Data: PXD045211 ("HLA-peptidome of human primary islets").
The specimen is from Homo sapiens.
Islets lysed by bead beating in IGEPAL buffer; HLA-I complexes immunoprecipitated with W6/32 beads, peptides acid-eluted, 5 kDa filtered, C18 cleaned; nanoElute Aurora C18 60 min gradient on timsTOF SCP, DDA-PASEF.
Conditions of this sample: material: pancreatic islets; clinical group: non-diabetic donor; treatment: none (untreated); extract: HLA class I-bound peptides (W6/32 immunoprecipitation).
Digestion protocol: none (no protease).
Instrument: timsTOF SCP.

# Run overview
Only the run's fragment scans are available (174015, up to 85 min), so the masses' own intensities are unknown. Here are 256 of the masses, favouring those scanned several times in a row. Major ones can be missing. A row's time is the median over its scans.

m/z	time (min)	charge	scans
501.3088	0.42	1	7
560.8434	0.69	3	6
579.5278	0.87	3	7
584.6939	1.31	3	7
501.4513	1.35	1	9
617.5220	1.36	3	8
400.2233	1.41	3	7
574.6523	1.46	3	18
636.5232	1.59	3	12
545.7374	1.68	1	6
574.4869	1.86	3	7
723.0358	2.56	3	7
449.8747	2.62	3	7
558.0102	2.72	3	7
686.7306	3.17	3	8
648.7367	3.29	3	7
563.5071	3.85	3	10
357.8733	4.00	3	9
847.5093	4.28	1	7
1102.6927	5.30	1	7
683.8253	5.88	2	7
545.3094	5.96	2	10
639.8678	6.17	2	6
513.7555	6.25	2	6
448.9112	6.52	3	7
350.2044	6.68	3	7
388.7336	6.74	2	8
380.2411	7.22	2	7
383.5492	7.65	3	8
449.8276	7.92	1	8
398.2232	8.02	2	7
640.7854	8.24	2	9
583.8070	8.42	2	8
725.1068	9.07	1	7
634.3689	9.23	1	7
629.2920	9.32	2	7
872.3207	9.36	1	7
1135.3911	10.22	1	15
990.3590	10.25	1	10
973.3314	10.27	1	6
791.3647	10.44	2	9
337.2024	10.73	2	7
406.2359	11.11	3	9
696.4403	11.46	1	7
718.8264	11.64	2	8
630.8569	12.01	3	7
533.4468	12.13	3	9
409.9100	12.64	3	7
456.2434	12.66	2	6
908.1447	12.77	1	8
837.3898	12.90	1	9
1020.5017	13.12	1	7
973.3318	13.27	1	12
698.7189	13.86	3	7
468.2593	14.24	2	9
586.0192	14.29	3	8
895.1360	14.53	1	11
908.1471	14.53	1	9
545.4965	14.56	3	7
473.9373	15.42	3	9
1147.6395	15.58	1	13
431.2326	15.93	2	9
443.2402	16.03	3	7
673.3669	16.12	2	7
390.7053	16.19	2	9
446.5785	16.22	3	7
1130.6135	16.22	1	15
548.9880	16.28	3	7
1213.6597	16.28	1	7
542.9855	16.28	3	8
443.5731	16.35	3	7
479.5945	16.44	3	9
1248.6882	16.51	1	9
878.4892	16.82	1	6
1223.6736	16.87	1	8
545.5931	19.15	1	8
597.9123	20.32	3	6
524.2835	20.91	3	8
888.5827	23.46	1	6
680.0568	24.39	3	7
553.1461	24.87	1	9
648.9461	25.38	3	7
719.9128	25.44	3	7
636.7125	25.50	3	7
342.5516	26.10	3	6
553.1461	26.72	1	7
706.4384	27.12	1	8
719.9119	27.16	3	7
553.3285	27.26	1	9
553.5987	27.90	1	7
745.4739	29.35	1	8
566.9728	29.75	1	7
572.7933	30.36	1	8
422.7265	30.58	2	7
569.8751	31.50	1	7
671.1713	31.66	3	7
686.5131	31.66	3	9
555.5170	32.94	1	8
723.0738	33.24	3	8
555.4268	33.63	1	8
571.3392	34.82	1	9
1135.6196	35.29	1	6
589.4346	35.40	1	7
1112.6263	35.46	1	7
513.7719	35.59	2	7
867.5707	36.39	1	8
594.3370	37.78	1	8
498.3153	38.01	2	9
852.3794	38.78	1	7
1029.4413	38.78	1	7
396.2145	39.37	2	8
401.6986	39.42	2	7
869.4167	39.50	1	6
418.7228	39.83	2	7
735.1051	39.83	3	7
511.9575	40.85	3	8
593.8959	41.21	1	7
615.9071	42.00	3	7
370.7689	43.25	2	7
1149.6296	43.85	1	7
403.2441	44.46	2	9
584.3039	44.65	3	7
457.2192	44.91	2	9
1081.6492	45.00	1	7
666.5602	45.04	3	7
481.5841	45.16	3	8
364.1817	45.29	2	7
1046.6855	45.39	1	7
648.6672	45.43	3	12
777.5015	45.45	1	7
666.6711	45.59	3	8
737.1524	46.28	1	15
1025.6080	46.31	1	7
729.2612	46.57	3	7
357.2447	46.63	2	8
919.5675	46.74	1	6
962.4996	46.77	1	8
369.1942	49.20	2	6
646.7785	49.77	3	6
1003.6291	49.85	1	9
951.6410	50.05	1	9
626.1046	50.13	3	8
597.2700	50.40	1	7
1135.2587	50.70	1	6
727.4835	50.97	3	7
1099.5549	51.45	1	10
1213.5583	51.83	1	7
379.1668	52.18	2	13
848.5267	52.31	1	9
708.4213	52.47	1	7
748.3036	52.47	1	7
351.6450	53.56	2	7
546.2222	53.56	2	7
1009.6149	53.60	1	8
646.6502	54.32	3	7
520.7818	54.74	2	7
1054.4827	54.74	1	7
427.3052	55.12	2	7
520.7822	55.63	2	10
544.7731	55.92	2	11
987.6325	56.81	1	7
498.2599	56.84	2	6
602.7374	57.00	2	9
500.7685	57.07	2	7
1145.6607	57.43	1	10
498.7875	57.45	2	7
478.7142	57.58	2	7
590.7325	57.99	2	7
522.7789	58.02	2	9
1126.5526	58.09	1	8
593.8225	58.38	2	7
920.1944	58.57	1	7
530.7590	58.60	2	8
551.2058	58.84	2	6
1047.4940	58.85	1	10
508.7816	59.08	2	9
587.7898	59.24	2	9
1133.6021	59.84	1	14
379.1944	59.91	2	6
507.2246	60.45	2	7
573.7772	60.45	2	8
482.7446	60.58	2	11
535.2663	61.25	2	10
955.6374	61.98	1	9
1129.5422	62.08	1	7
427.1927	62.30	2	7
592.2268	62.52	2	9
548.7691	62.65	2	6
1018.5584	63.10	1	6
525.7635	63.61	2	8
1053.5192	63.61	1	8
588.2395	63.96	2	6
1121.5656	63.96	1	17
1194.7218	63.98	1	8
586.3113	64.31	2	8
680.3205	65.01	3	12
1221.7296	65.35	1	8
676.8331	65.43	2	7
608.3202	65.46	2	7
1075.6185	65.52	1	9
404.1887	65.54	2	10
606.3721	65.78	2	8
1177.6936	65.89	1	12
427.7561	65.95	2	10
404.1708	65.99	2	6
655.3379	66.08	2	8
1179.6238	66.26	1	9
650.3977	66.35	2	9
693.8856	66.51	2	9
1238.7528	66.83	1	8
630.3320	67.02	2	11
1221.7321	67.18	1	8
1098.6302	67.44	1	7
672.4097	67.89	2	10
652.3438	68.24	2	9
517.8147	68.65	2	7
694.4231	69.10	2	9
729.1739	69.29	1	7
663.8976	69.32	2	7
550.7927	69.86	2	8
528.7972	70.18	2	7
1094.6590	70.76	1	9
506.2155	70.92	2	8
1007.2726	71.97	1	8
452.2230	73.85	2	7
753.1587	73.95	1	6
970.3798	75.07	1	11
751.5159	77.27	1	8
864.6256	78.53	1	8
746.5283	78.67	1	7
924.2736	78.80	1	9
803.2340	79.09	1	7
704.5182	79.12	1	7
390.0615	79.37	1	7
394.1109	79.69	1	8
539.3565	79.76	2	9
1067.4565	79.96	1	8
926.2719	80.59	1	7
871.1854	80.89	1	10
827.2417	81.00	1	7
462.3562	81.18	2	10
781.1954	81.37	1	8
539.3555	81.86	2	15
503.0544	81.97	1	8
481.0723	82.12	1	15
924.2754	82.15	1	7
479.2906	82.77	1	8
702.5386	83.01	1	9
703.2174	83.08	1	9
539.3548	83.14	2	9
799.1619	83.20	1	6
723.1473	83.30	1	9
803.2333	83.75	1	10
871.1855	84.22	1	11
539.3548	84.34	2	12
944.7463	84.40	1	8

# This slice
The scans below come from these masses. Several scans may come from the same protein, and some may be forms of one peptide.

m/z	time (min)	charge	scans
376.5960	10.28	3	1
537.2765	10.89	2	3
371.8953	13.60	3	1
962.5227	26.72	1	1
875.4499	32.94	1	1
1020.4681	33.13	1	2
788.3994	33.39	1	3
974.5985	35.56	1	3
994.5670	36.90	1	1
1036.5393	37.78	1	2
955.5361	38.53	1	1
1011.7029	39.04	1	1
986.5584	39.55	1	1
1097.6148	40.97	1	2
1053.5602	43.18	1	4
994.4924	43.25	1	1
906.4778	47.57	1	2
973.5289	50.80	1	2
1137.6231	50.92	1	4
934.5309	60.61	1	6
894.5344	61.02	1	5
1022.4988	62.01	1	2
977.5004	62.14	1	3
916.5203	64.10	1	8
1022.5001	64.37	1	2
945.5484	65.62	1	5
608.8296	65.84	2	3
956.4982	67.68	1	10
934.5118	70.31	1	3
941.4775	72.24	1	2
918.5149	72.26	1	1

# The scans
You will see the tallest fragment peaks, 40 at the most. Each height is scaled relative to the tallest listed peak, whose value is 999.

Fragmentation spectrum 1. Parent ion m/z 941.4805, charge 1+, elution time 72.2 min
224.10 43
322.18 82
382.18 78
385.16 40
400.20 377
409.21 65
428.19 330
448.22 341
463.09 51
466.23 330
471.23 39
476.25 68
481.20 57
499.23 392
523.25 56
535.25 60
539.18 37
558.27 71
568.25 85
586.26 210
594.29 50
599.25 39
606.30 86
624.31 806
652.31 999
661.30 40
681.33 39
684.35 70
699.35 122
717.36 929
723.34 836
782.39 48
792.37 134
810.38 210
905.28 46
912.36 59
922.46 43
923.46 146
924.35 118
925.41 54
Potential peptides: {"[-17.0265]-QLPSGWASI": "99%"}
Source protein: Signal transducer and activator of transcription 1-alpha/beta (STAT1, P42224)
Matched peaks: 322.18 = b3, 409.21 = b4, 428.19 = int(PSGW), 448.22 = b5-18, 466.23 = b5, 476.25 = y4, 499.23 = int(PSGWA), 586.26 = int(PSGWAS), 624.31 = a6, 652.31 = b6, 699.35 = y7-18, 717.36 = y7, 723.34 = b7, 782.39 = a8, 792.37 = b8-18, 810.38 = b8, 923.46 = precursor-18

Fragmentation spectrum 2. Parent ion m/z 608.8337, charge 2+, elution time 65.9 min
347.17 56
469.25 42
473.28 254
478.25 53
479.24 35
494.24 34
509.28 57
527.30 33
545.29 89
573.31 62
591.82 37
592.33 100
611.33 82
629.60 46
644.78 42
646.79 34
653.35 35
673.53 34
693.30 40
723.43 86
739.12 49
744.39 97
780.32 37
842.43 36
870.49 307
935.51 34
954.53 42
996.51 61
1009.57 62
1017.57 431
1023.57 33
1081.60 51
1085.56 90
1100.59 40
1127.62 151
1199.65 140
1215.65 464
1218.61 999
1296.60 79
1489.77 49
Potential peptides: {"AQFFIHPLMI": "99%"}
Source protein: Nardilysin (NRDC, O43847)
Matched peaks: 347.17 = b3, 469.25 = b8-17(2+), 473.28 = y4, 479.24 = int(HPLM), 494.24 = b4, 509.28 = y8(2+), 545.29 = int(FFIH), 573.31 = y9(2+), 723.43 = y6, 744.39 = b6, 870.49 = y7, 954.53 = b8, 1017.57 = y8, 1085.56 = b9

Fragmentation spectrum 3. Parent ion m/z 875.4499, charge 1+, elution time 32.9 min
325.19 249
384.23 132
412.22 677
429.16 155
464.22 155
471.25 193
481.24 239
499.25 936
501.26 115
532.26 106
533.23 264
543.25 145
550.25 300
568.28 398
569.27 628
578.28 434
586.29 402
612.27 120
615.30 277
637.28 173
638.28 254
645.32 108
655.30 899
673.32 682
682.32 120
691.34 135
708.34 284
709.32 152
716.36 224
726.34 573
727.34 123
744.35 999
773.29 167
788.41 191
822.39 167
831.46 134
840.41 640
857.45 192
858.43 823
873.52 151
Potential peptides: {"SPLNSSSAL": "99%"}
Source protein: Guanine nucleotide-binding protein-like 3 (GNL3, Q9BVP2)
Matched peaks: 325.19 = int(PLN), 384.23 = a4, 412.22 = b4, 471.25 = a5, 481.24 = b5-18, 499.25 = b5, 568.28 = b6-18, 578.28 = y6, 586.29 = b6, 645.32 = a7, 655.30 = b7-18, 673.32 = b7, 716.36 = a8, 726.34 = b8-18, 727.34 = b8-17, 744.35 = b8, 788.41 = y8, 857.45 = precursor-18, 858.43 = precursor-17

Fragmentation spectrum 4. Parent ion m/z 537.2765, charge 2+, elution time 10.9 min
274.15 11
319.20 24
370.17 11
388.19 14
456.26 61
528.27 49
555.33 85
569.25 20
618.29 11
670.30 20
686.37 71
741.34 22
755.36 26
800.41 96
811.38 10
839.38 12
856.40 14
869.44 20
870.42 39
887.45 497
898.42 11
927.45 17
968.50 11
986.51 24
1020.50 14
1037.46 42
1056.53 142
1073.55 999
Potential peptides: {"SVSNMVHTAK": "99%"}
Source protein: Rab3 GTPase-activating protein catalytic subunit (RAB3GAP1, Q15042)
Matched peaks: 274.15 = b3, 319.20 = y3, 370.17 = b4-18, 388.19 = b4, 456.26 = y4, 528.27 = precursor-18(2+), 555.33 = y5, 618.29 = b6, 686.37 = y6, 755.36 = b7, 800.41 = y7, 839.38 = b8-17, 856.40 = b8, 869.44 = y8-18, 870.42 = y8-17, 887.45 = y8, 927.45 = b9, 968.50 = y9-18, 986.51 = y9, 1073.55 = precursor

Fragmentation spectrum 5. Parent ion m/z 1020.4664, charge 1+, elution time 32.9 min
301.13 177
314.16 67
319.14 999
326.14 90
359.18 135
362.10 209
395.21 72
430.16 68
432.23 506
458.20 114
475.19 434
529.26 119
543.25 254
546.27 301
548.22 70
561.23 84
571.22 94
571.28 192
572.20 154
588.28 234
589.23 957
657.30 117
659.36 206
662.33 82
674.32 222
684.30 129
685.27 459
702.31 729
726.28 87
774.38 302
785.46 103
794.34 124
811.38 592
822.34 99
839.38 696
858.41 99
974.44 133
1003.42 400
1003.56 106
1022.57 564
Potential peptides: {"MDDLNLHY": "99%"}
Source protein: SPRY domain-containing protein 3 (SPRYD3, Q8NCJ5)
Matched peaks: 301.13 = y2-18, 319.14 = y2, 362.10 = b3, 432.23 = y3, 458.20 = int(DDLN), 475.19 = b4, 546.27 = y4, 561.23 = a5, 571.22 = b5-18, 572.20 = b5-17, 589.23 = b5, 659.36 = y5, 674.32 = a6, 684.30 = b6-18, 702.31 = b6, 774.38 = y6, 811.38 = a7, 822.34 = b7-17, 839.38 = b7, 1003.42 = precursor-17

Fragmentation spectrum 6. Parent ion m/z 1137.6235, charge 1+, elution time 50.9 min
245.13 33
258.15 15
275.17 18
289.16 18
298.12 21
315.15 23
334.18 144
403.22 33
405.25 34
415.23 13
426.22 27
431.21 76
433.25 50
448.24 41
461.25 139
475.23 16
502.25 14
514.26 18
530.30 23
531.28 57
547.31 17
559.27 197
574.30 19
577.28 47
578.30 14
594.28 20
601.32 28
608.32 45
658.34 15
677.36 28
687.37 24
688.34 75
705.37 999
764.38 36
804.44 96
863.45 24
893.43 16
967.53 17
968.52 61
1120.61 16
Potential peptides: {"AVYVPFWQK": "99%"}
Source protein: Transcription termination factor 1 (TTF1, Q15361)
Matched peaks: 245.13 = int(PF), 275.17 = y2, 315.15 = int(WQ), 334.18 = b3, 405.25 = a4, 415.23 = b4-18, 431.21 = int(PFW), 433.25 = b4, 461.25 = y3, 530.30 = b5, 559.27 = int(PFWQ), 608.32 = y4, 677.36 = b6, 688.34 = y5-17, 705.37 = y5, 804.44 = y6, 863.45 = b7

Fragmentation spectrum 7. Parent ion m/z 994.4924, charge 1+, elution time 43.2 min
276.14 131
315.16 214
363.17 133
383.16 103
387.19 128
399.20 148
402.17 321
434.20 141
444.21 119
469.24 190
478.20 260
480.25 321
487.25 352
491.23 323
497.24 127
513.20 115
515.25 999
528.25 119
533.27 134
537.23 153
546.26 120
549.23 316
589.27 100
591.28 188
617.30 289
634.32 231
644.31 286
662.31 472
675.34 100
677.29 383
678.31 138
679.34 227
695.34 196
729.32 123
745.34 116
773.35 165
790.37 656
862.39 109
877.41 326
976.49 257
Potential peptides: {"ALDSGAFQSV": "99%"}
Source protein: N-acylneuraminate cytidylyltransferase (CMAS, Q8NFW8)
Matched peaks: 276.14 = int(FQ), 315.16 = y3-18, 363.17 = int(FQS), 387.19 = b4, 434.20 = int(AFQS), 444.21 = b5, 480.25 = y4, 487.25 = a6, 497.24 = b6-18, 515.25 = b6, 533.27 = y5-18, 591.28 = y6-17, 634.32 = a7, 644.31 = b7-18, 662.31 = b7, 678.31 = y7-17, 695.34 = y7, 773.35 = b8-17, 790.37 = b8, 877.41 = b9, 976.49 = precursor-18

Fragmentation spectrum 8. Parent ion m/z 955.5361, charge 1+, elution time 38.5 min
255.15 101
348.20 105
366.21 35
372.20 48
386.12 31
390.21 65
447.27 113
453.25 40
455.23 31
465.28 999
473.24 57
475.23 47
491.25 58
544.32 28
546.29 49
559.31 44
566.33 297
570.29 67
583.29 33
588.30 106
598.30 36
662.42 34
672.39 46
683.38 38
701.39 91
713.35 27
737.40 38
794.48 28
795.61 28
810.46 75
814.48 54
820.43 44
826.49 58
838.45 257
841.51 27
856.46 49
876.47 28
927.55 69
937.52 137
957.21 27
Potential peptides: {"EFLTPLHV": "99%"}
Source protein: Poly [ADP-ribose] polymerase tankyrase-2 (TNKS2, Q9H2K2)
Matched peaks: 255.15 = y2, 348.20 = int(PLH), 390.21 = b3, 447.27 = y4-18, 465.28 = y4, 473.24 = b4-18, 491.25 = b4, 566.33 = y5, 570.29 = b5-18, 588.30 = b5, 683.38 = b6-18, 701.39 = b6, 810.46 = a7, 820.43 = b7-18, 826.49 = y7, 838.45 = b7, 937.52 = precursor-18

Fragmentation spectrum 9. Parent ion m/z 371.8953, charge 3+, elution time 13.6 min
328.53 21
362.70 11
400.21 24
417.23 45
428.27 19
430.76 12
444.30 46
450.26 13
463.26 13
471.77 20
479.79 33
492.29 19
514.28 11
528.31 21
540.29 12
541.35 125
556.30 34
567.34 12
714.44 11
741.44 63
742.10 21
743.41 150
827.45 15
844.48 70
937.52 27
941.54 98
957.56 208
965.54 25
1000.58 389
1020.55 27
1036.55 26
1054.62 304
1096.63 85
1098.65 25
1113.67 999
Potential peptides: {"RPYRPGVRL": "99%"}
Source protein: D-aspartate oxidase (DDO, Q99489)
Matched peaks: 400.21 = b3-17, 417.23 = b3, 430.76 = y7(2+), 444.30 = y4, 541.35 = y5, 556.30 = b4-17, 957.56 = y8, 965.54 = b8-17, 1113.67 = precursor

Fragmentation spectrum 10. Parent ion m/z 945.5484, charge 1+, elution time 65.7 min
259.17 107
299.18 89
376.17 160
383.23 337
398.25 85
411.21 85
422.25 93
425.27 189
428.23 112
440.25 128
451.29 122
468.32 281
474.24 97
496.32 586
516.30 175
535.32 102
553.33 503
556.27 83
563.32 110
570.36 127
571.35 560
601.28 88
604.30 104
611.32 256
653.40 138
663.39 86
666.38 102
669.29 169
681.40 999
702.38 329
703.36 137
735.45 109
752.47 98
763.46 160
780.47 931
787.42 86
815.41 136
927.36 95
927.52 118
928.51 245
Potential peptides: {"APTLLGQVF": "99%"}
Source protein: Rho guanine nucleotide exchange factor 40 (ARHGEF40, Q8TER5)
Matched peaks: 383.23 = b4, 425.27 = int(PTLL), 468.32 = a5, 496.32 = b5, 535.32 = b6-18, 553.33 = b6, 563.32 = y5, 653.40 = a7, 663.39 = b7-18, 681.40 = b7, 752.47 = a8, 780.47 = b8
Likely also present: MPFPGATII, 1+, precursor 946.51. Ions: 376.17 = b3, 571.35 = y6, 601.28 = b6, 815.41 = b8

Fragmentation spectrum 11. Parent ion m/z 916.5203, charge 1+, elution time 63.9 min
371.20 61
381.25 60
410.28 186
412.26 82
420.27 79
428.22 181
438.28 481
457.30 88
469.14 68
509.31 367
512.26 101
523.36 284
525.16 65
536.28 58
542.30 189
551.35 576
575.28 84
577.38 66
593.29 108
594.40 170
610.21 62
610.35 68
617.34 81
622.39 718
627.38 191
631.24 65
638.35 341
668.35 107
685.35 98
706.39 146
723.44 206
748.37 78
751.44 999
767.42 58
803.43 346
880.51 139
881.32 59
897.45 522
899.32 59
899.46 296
Potential peptides: {"LPIGGLAEF": "99%"}
Source protein: Aspartate aminotransferase, mitochondrial (GOT2, P00505)
Matched peaks: 371.20 = int(GLAE), 381.25 = b4, 410.28 = a5, 420.27 = b5-18, 438.28 = b5, 509.31 = int(PIGGLA), 523.36 = a6, 536.28 = y5, 551.35 = b6, 575.28 = y6-18, 593.29 = y6, 594.40 = a7, 622.39 = b7, 706.39 = y7, 723.44 = a8, 751.44 = b8, 803.43 = y8

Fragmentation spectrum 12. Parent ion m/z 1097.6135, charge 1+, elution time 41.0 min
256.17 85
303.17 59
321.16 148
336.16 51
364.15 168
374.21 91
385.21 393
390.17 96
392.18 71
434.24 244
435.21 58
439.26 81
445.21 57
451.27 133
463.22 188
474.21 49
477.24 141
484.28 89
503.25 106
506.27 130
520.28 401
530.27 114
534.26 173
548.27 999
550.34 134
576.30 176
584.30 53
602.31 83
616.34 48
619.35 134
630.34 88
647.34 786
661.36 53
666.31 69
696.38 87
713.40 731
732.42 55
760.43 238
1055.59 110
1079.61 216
Potential peptides: {"ALAEYVIYR": "99%"}
Source protein: Poly [ADP-ribose] polymerase tankyrase-2 (TNKS2, Q9H2K2)
Matched peaks: 256.17 = b3, 364.15 = int(AEY), 385.21 = b4, 392.18 = int(EYV), 451.27 = y3, 463.22 = int(AEYV), 477.24 = int(LAEY), 520.28 = a5, 530.27 = b5-18, 548.27 = b5, 550.34 = y4, 619.35 = a6, 647.34 = b6, 696.38 = y5-17, 713.40 = y5, 732.42 = a7, 760.43 = b7, 1079.61 = precursor-18

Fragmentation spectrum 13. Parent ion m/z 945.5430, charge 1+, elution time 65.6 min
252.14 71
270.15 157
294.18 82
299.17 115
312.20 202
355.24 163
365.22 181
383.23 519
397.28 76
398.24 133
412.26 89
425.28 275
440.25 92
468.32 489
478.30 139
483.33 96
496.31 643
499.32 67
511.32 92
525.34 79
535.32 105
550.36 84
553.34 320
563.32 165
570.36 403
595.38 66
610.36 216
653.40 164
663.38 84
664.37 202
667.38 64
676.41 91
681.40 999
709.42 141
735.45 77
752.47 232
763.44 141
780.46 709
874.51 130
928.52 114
Same precursor as scan 10 and at about the same time. The peaks in common include that scan's b4, b5, b6, b7, b8 and y5.
Potential peptides: {"APTLLGQVF": "99%"}
Source protein: Rho guanine nucleotide exchange factor 40 (ARHGEF40, Q8TER5)
Matched peaks: 270.15 = b3, 294.18 = int(PTL-18), 299.17 = int(LGQ), 312.20 = int(PTL), 355.24 = a4, 365.22 = b4-18, 383.23 = b4, 398.24 = int(LGQV), 412.26 = int(LLGQ), 425.28 = int(PTLL), 468.32 = a5, 478.30 = b5-18, 496.31 = b5, 525.34 = a6, 535.32 = b6-18, 553.34 = b6, 563.32 = y5, 610.36 = int(PTLLGQ), 653.40 = a7, 663.38 = b7-18, 664.37 = b7-17, 676.41 = y6, 681.40 = b7, 752.47 = a8, 763.44 = b8-17, 780.46 = b8, 874.51 = y8, 928.52 = precursor-17

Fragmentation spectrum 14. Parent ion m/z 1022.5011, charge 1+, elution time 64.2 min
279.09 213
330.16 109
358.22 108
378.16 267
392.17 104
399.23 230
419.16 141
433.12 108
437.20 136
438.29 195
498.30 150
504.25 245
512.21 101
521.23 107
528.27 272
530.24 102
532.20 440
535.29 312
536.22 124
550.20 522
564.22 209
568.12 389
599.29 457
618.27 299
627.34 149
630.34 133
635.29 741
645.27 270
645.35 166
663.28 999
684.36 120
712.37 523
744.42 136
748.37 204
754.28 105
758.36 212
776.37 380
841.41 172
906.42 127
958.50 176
Potential peptides: {"M[+15.9949]MVGDLLEV": "65%", "MM[+15.9949]VGDLLEV": "30%"}
Localization is not certain.
Source protein: Lysine-specific demethylase 5A (KDM5A, P29375)
Matched peaks for the first candidate: 279.09 = b2, 378.16 = b3, 399.23 = int(GDLL), 532.20 = b5-18, 550.20 = b5, 599.29 = b6-64, 627.34 = y6-18, 635.29 = a6, 645.27 = b6-18, 645.35 = y6, 663.28 = b6, 712.37 = b7-64, 744.42 = y7, 748.37 = a7, 758.36 = b7-18, 776.37 = b7, 841.41 = b8-64, 958.50 = precursor-64

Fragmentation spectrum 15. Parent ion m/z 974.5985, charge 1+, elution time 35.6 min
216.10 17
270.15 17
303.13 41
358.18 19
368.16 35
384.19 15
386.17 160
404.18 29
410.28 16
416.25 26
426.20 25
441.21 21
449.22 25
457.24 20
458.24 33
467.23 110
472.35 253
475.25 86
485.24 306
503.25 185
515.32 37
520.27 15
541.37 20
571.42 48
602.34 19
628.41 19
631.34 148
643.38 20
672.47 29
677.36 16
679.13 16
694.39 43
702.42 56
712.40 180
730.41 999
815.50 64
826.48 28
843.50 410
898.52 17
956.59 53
Potential peptides: {"SQSTVKVLI": "99%"}
Source protein: Interleukin enhancer-binding factor 2 (ILF2, Q12905)
Matched peaks: 216.10 = b2, 303.13 = b3, 386.17 = b4-18, 404.18 = b4, 416.25 = int(STVK), 472.35 = y4, 475.25 = a5, 485.24 = b5-18, 503.25 = b5, 571.42 = y5, 631.34 = b6, 672.47 = y6, 702.42 = a7, 712.40 = b7-18, 730.41 = b7, 815.50 = a8, 843.50 = b8, 956.59 = precursor-18

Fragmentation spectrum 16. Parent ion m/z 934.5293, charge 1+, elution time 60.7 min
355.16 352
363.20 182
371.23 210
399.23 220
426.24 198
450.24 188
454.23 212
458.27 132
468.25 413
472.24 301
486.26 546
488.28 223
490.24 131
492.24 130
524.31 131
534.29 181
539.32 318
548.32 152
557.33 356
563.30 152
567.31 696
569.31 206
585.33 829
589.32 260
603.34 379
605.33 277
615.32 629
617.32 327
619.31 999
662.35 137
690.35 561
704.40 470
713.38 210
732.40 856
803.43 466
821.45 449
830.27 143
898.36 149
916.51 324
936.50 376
Potential peptides: {"IPTSSVFAL": "99%"}
Source protein: Actin-histidine N-methyltransferase (SETD3, Q86TU7)
Matched peaks: 371.23 = a4, 399.23 = b4, 458.27 = a5, 468.25 = b5-18, 472.24 = int(PTSSV), 486.26 = b5, 557.33 = a6, 567.31 = b6-18, 585.33 = b6, 605.33 = y6-18, 619.31 = int(PTSSVF), 704.40 = a7, 732.40 = b7, 803.43 = b8, 821.45 = y8, 916.51 = precursor-18

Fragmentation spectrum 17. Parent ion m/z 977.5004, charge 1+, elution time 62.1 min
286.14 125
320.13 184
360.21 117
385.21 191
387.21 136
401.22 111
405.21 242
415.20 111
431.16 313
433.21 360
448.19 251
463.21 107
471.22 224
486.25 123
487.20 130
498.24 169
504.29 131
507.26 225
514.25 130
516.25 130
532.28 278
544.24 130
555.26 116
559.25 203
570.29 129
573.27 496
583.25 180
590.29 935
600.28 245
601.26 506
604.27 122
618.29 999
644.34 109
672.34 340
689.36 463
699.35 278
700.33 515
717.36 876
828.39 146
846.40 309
Potential peptides: {"GDFQGLVEI": "70%", "GQFDGLVEL": "20%"}
More than one sequence is compatible with the scan.
Matched peaks for the first candidate: 320.13 = b3, 360.21 = y3, 431.16 = b4-17, 448.19 = b4, 487.20 = b5-18, 590.29 = a6, 600.28 = b6-18, 601.26 = b6-17, 618.29 = b6, 689.36 = a7, 699.35 = b7-18, 700.33 = b7-17, 717.36 = b7, 828.39 = b8-18, 846.40 = b8

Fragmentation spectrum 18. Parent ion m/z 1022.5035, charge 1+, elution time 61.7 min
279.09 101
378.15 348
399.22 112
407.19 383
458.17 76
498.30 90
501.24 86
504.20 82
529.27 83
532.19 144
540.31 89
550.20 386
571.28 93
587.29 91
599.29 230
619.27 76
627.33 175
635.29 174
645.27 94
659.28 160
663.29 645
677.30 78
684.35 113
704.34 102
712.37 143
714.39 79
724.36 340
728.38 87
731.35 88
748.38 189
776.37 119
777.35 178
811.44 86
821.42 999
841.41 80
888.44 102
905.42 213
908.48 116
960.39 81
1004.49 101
Potential peptides: {"M[+15.9949]MVGDLLEV": "60%", "MM[+15.9949]VGDLLEV": "40%"}
Localization is not certain.
Source protein: Lysine-specific demethylase 5A (KDM5A, P29375)
Matched peaks for the first candidate: 279.09 = b2, 378.15 = b3, 399.22 = int(GDLL), 532.19 = b5-18, 550.20 = b5, 599.29 = b6-64, 627.33 = y6-18, 635.29 = a6, 645.27 = b6-18, 663.29 = b6, 712.37 = b7-64, 748.38 = a7, 776.37 = b7, 841.41 = b8-64, 905.42 = b8, 1004.49 = precursor-18

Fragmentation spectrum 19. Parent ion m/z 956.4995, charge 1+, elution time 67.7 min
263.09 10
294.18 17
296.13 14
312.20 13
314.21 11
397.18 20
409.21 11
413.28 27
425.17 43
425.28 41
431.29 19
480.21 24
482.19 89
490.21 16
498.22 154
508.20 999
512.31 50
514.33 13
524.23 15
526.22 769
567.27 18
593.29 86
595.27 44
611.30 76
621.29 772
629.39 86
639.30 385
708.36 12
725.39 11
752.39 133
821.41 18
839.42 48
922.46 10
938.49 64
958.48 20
Potential peptides: {"[-17.0265]-QTDPTLLSV": "99%"}
Source protein: Signal recognition particle receptor subunit beta (SRPRB, Q9Y5M8)
Matched peaks: 294.18 = int(PTL-18), 312.20 = int(PTL), 314.21 = int(LLS), 397.18 = a4, 413.28 = y4-18, 425.17 = b4, 425.28 = int(PTLL), 431.29 = y4, 498.22 = a5, 508.20 = b5-18, 512.31 = int(PTLLS), 514.33 = y5-18, 526.22 = b5, 611.30 = a6, 621.29 = b6-18, 629.39 = y6, 639.30 = b6, 752.39 = b7, 821.41 = b8-18, 839.42 = b8, 938.49 = precursor-18

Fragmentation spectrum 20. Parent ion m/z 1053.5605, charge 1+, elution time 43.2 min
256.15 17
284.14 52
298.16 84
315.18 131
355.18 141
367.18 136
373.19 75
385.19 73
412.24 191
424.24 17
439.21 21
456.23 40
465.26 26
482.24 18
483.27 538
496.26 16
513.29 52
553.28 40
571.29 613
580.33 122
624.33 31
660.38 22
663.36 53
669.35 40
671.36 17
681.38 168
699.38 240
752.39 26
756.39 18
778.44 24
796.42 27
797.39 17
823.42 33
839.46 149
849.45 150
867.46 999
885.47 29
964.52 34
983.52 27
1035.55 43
Potential peptides: {"APWKPTWPA": "99%"}
Source protein: Serine protease 23 (PRSS23, O95084)
Matched peaks: 256.15 = int(PW-28), 284.14 = int(PW), 315.18 = int(WK), 355.18 = b3, 367.18 = int(PTW-18), 373.19 = y3, 385.19 = int(PTW), 412.24 = int(PWK), 456.23 = y4-18, 465.26 = b4-18, 482.24 = int(PTWP), 483.27 = b4, 513.29 = int(WKPT), 553.28 = y5-18, 571.29 = y5, 580.33 = b5, 663.36 = b6-18, 681.38 = b6, 699.38 = y6, 796.42 = int(PWKPTW), 839.46 = a7, 849.45 = b7-18, 867.46 = b7, 885.47 = y7, 964.52 = b8, 1035.55 = precursor-18

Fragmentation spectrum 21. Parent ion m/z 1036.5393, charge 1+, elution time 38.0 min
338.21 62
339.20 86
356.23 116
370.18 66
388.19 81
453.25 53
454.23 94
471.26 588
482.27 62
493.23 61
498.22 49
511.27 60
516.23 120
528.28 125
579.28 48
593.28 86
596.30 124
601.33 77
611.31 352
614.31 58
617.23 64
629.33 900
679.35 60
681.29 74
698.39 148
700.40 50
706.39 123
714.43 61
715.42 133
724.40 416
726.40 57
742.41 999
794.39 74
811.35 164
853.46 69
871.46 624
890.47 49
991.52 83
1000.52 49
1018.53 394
Potential peptides: {"KNIDGTIEF": "99%"}
Source protein: A-kinase anchor protein 9 (AKAP9, Q99996)
Matched peaks: 356.23 = b3, 453.25 = b4-18, 454.23 = b4-17, 471.26 = b4, 528.28 = b5, 601.33 = a6, 611.31 = b6-18, 629.33 = b6, 681.29 = y6, 724.40 = b7-18, 742.41 = b7, 794.39 = y7, 853.46 = b8-18, 871.46 = b8, 1018.53 = precursor-18

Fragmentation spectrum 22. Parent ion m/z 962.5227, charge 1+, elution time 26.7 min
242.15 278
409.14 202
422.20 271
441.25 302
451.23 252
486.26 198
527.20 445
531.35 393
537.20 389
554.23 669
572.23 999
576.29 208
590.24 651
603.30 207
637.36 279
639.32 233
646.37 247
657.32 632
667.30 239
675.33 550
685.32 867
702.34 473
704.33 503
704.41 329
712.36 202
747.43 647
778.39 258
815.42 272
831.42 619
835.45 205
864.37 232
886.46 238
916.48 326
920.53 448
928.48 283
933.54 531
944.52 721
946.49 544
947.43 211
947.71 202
Potential peptides: {"SQTDGTLKI": "98%"}
Source protein: A-kinase anchor protein 9 (AKAP9, Q99996)
Matched peaks: 531.35 = y5, 572.23 = b6-18, 590.24 = b6, 646.37 = y6, 685.32 = b7-18, 747.43 = y7, 831.42 = b8, 944.52 = precursor-18

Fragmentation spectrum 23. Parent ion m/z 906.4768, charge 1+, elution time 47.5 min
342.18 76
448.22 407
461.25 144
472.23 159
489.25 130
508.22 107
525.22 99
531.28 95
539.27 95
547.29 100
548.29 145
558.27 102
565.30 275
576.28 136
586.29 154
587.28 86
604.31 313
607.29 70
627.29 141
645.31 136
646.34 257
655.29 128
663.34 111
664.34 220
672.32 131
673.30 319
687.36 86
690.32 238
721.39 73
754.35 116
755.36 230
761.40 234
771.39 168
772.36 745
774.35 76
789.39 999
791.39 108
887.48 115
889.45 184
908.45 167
Potential peptides: {"GQGVFSNVV": "99%"}
Source protein: Serine/threonine-protein kinase PRP4 homolog (PRP4K, Q13523)
Matched peaks: 342.18 = b4, 448.22 = int(VFSN), 461.25 = a5, 472.23 = b5-17, 489.25 = b5, 547.29 = y5-18, 548.29 = a6, 558.27 = b6-18, 565.30 = y5, 576.28 = b6, 672.32 = b7-18, 673.30 = b7-17, 690.32 = b7, 721.39 = y7, 761.40 = a8, 771.39 = b8-18, 772.36 = b8-17, 789.39 = b8, 889.45 = precursor-17

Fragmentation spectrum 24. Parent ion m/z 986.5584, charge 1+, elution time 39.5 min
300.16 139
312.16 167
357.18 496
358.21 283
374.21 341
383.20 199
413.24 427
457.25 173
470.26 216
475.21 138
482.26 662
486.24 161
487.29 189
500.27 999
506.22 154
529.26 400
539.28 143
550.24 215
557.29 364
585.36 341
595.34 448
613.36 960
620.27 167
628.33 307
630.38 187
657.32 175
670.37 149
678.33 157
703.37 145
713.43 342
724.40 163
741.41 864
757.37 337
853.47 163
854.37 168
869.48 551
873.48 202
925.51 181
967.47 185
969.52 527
Potential peptides: {"IVAESLQQV": "99%"}
Source protein: Signal transducer and activator of transcription 1-alpha/beta (STAT1, P42224)
Matched peaks: 300.16 = int(VAE), 374.21 = y3, 413.24 = b4, 457.25 = int(SLQQ), 470.26 = y4-17, 482.26 = b5-18, 487.29 = y4, 500.27 = b5, 557.29 = y5-17, 585.36 = a6, 595.34 = b6-18, 613.36 = b6, 703.37 = y6, 713.43 = a7, 724.40 = b7-17, 741.41 = b7, 757.37 = y7-17, 869.48 = b8, 873.48 = y8, 969.52 = precursor-17

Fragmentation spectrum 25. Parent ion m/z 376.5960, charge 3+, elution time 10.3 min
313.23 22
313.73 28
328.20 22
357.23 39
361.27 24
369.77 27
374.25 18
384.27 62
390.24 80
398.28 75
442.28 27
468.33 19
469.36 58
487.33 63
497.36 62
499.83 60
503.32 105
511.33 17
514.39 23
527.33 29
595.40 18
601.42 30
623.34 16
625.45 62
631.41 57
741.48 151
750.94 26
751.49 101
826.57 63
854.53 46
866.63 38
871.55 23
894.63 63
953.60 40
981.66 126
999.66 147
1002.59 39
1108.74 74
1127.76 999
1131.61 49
Potential peptides: {"RVKIKLGVSK": "99%"}
Source protein: Actin-histidine N-methyltransferase (SETD3, Q86TU7)
Matched peaks: 313.23 = b5(2+), 369.77 = b6(2+), 384.27 = b3, 390.24 = y4, 398.28 = b7(2+), 469.36 = a4, 497.36 = b4, 503.32 = y5, 625.45 = b5, 631.41 = y6, 866.63 = a8, 894.63 = b8, 981.66 = b9, 1127.76 = precursor

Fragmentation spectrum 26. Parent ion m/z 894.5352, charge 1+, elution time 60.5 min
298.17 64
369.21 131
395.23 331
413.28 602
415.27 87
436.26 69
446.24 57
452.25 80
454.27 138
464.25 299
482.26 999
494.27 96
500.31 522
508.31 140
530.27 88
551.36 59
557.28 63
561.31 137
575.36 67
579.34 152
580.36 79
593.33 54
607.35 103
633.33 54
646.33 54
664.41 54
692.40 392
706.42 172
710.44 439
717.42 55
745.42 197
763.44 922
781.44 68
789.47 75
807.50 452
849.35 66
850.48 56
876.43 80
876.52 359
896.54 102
Potential peptides: {"SPPLSPLAL": "99%"}
Source protein: FH2 domain-containing protein 1 (FHDC1, Q9C0D6)
Matched peaks: 369.21 = int(SPLA), 395.23 = b4, 413.28 = y4, 454.27 = a5, 464.25 = b5-18, 482.26 = b5, 500.31 = y5, 508.31 = int(PLSPL), 561.31 = b6-18, 664.41 = a7, 692.40 = b7, 710.44 = y7, 745.42 = b8-18, 763.44 = b8, 807.50 = y8, 876.52 = precursor-18

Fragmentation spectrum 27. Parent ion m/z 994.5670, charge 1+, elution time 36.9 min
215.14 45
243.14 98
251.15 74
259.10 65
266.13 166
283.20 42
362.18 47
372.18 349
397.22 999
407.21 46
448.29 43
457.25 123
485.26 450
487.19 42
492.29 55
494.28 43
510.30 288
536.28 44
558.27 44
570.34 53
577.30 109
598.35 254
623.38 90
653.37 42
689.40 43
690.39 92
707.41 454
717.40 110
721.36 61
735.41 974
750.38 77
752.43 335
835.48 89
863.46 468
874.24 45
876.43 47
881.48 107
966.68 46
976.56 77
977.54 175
Potential peptides: {"LEEIIHQI": "99%"}
Source protein: Rab3 GTPase-activating protein catalytic subunit (RAB3GAP1, Q15042)
Matched peaks: 215.14 = a2, 243.14 = b2, 251.15 = int(IH), 259.10 = int(EE), 266.13 = int(HQ), 372.18 = b3, 397.22 = y3, 485.26 = b4, 492.29 = y4-18, 510.30 = y4, 598.35 = b5, 623.38 = y5, 707.41 = a6, 717.40 = b6-18, 735.41 = b6, 752.43 = y6, 835.48 = a7, 863.46 = b7, 881.48 = y7, 976.56 = precursor-18, 977.54 = precursor-17

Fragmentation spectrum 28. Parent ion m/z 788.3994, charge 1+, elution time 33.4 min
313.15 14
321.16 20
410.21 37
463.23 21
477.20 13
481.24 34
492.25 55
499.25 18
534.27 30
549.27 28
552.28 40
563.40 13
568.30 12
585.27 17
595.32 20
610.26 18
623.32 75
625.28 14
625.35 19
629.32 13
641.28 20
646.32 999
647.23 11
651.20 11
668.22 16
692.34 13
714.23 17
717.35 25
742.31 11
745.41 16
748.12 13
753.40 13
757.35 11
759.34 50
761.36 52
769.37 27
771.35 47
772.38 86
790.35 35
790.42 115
Potential peptides: {"AAPGPSAAF": "99%"}
Source protein: General transcription factor 3C polypeptide 4 (GTF3C4, Q9UKN8)
Matched peaks: 313.15 = int(GPSA), 410.21 = int(PGPSA), 463.23 = b6-18, 481.24 = b6, 492.25 = y5, 534.27 = b7-18, 549.27 = y6, 552.28 = b7, 595.32 = a8, 623.32 = b8, 646.32 = y7, 717.35 = y8, 771.35 = precursor-17

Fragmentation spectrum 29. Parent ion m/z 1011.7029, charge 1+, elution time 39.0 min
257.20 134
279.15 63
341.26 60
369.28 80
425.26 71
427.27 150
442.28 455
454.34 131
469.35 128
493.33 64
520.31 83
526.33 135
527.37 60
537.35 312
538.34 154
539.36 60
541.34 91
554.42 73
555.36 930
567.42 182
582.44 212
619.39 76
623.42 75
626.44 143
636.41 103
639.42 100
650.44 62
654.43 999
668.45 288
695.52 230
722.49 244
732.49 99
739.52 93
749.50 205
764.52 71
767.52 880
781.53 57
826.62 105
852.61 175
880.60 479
Potential peptides: {"GQKKLVLIL": "95%"}
Source protein: Guanine nucleotide-binding protein-like 3 (GNL3, Q9BVP2)
Matched peaks: 257.20 = int(KK), 341.26 = int(KLV), 425.26 = b4-17, 442.28 = b4, 454.34 = int(KLVL), 469.35 = int(KKLV), 527.37 = a5, 537.35 = b5-18, 538.34 = b5-17, 555.36 = b5, 626.44 = a6, 636.41 = b6-18, 654.43 = b6, 739.52 = a7, 749.50 = b7-18, 767.52 = b7, 826.62 = y7, 852.61 = a8, 880.60 = b8

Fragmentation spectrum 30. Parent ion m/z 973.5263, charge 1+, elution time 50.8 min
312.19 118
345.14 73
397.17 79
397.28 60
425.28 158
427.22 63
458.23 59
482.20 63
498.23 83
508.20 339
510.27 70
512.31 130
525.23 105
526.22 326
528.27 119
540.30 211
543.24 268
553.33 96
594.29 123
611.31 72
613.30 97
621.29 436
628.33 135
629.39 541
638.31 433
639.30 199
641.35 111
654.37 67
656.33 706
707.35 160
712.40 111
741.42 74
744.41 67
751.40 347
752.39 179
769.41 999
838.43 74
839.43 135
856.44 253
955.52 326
Against scan 19, this peptide measures about 17.03 Da heavier. Recurring here: scan 19's y6. Moved by the same mass: scan 19's b5 to 543.24, b6 to 656.33, b7 to 769.41, b8 to 856.44.
Potential peptides: {"QTDPTLLSV": "99%"}
Source protein: Signal recognition particle receptor subunit beta (SRPRB, Q9Y5M8)
Matched peaks: 312.19 = int(PTL), 345.14 = b3, 425.28 = int(PTLL), 427.22 = int(DPTL), 512.31 = int(PTLLS), 525.23 = b5-18, 526.22 = b5-17, 543.24 = b5, 628.33 = a6, 629.39 = y6, 638.31 = b6-18, 639.30 = b6-17, 656.33 = b6, 741.42 = a7, 744.41 = y7, 751.40 = b7-18, 752.39 = b7-17, 769.41 = b7, 838.43 = b8-18, 856.44 = b8, 955.52 = precursor-18

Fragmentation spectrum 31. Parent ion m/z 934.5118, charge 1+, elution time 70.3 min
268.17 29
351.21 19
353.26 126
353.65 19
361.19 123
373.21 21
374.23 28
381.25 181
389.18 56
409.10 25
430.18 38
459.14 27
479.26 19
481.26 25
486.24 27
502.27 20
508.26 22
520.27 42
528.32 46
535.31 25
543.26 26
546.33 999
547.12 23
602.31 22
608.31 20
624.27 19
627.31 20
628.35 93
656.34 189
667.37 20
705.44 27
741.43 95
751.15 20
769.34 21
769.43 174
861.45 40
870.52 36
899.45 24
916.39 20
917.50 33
Potential peptides: {"M[+15.9949]AGIPGLLF": "99%"}
Source protein: Serine protease 23 (PRSS23, O95084)
Matched peaks: 361.19 = a4, 381.25 = int(IPGL), 389.18 = b4, 479.26 = b6-64, 486.24 = b5, 543.26 = b6, 546.33 = y5, 628.35 = a7, 656.34 = b7, 741.43 = a8, 769.43 = b8, 870.52 = precursor-64

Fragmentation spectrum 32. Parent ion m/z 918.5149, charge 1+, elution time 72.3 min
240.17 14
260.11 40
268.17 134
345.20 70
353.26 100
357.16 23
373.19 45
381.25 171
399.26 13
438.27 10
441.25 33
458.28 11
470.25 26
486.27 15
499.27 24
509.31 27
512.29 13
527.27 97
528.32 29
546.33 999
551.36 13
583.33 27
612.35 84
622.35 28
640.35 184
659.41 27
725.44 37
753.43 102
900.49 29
Compared with scan 31, this peptide measures about 16.00 Da lighter. Recurring here: that scan's y5. Moved by the same mass: that scan's b4 to 373.19, b5 to 470.25, b6 to 527.27, b7 to 640.35, b8 to 753.43.
Potential peptides: {"MAGIPGLLF": "99%"}
Source protein: Serine protease 23 (PRSS23, O95084)
Matched peaks: 260.11 = b3, 268.17 = int(GIP), 345.20 = a4, 373.19 = b4, 381.25 = int(IPGL), 470.25 = b5, 499.27 = a6, 527.27 = b6, 546.33 = y5, 612.35 = a7, 622.35 = b7-18, 640.35 = b7, 659.41 = y6, 725.44 = a8, 753.43 = b8, 900.49 = precursor-18

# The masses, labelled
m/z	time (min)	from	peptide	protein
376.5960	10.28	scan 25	RVKIKLGVSK	SETD3
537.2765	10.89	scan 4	SVSNMVHTAK	RAB3GAP1
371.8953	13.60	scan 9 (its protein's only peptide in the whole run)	RPYRPGVRL	DDO (rests on one peptide)
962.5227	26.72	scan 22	SQTDGTLKI	AKAP9
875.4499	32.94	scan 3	SPLNSSSAL	GNL3
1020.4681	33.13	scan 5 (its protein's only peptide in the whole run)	MDDLNLHY	SPRYD3 (rests on one peptide)
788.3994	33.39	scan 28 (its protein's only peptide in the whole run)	AAPGPSAAF	GTF3C4 (rests on one peptide)
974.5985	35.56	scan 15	SQSTVKVLI	ILF2
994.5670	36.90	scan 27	LEEIIHQI	RAB3GAP1
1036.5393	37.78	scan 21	KNIDGTIEF	AKAP9
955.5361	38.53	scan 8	EFLTPLHV	TNKS2
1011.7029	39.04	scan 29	GQKKLVLIL	GNL3
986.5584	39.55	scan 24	IVAESLQQV	STAT1
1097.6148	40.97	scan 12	ALAEYVIYR	TNKS2
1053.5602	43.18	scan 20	APWKPTWPA	PRSS23
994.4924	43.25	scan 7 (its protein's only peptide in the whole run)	ALDSGAFQSV	CMAS (rests on one peptide)
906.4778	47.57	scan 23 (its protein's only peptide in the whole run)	GQGVFSNVV	PRP4K (rests on one peptide)
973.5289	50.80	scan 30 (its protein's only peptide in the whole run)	QTDPTLLSV	SRPRB (rests on one peptide)
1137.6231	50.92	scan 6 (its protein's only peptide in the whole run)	AVYVPFWQK	TTF1 (rests on one peptide)
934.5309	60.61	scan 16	IPTSSVFAL	SETD3
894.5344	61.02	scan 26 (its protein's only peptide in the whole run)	SPPLSPLAL	FHDC1 (rests on one peptide)
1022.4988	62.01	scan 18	M[+15.9949]MVGDLLEV (site uncertain)	KDM5A
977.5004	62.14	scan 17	GDFQGLVEI (uncertain)	-
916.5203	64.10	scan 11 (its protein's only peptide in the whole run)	LPIGGLAEF	GOT2 (rests on one peptide)
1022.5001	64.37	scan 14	M[+15.9949]MVGDLLEV (site uncertain)	KDM5A
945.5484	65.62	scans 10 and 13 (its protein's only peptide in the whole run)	APTLLGQVF	ARHGEF40 (rests on one peptide)
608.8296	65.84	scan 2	AQFFIHPLMI	NRDC
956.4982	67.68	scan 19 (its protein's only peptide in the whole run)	[-17.0265]-QTDPTLLSV	SRPRB (rests on one peptide)
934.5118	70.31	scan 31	M[+15.9949]AGIPGLLF	PRSS23
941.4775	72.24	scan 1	[-17.0265]-QLPSGWASI	STAT1
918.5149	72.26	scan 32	MAGIPGLLF	PRSS23

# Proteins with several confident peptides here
- Scans 1 and 24: 2 peptides of Signal transducer and activator of transcription 1-alpha/beta (STAT1, P42224). These scans cover residues 265-273 and 463-471 of its 750 residues.
- Scans 3 and 29: 2 peptides of Guanine nucleotide-binding protein-like 3 (GNL3, Q9BVP2). These scans cover residues 169-177 and 312-320 of its 549 residues.
- Scans 4 and 27: 2 peptides of Rab3 GTPase-activating protein catalytic subunit (RAB3GAP1, Q15042). These scans cover residues 379-388 and 829-836 of its 981 residues.
- Scans 8 and 12: 2 peptides of Poly [ADP-ribose] polymerase tankyrase-2 (TNKS2, Q9H2K2). These scans cover residues 399-406 and 1135-1143 of its 1166 residues.
- Scans 16 and 25: 2 peptides of Actin-histidine N-methyltransferase (SETD3, Q86TU7). These scans cover residues 336-345 and 362-370 of its 594 residues.
- Scans 20, 31 and 32: 2 peptides of Serine protease 23 (PRSS23, O95084). These scans cover residues 1-9 and 26-34 of its 383 residues.
- Scans 21 and 22: 2 peptides of A-kinase anchor protein 9 (AKAP9, Q99996). These scans cover residues 1408-1416 and 2780-2788 of its 3907 residues.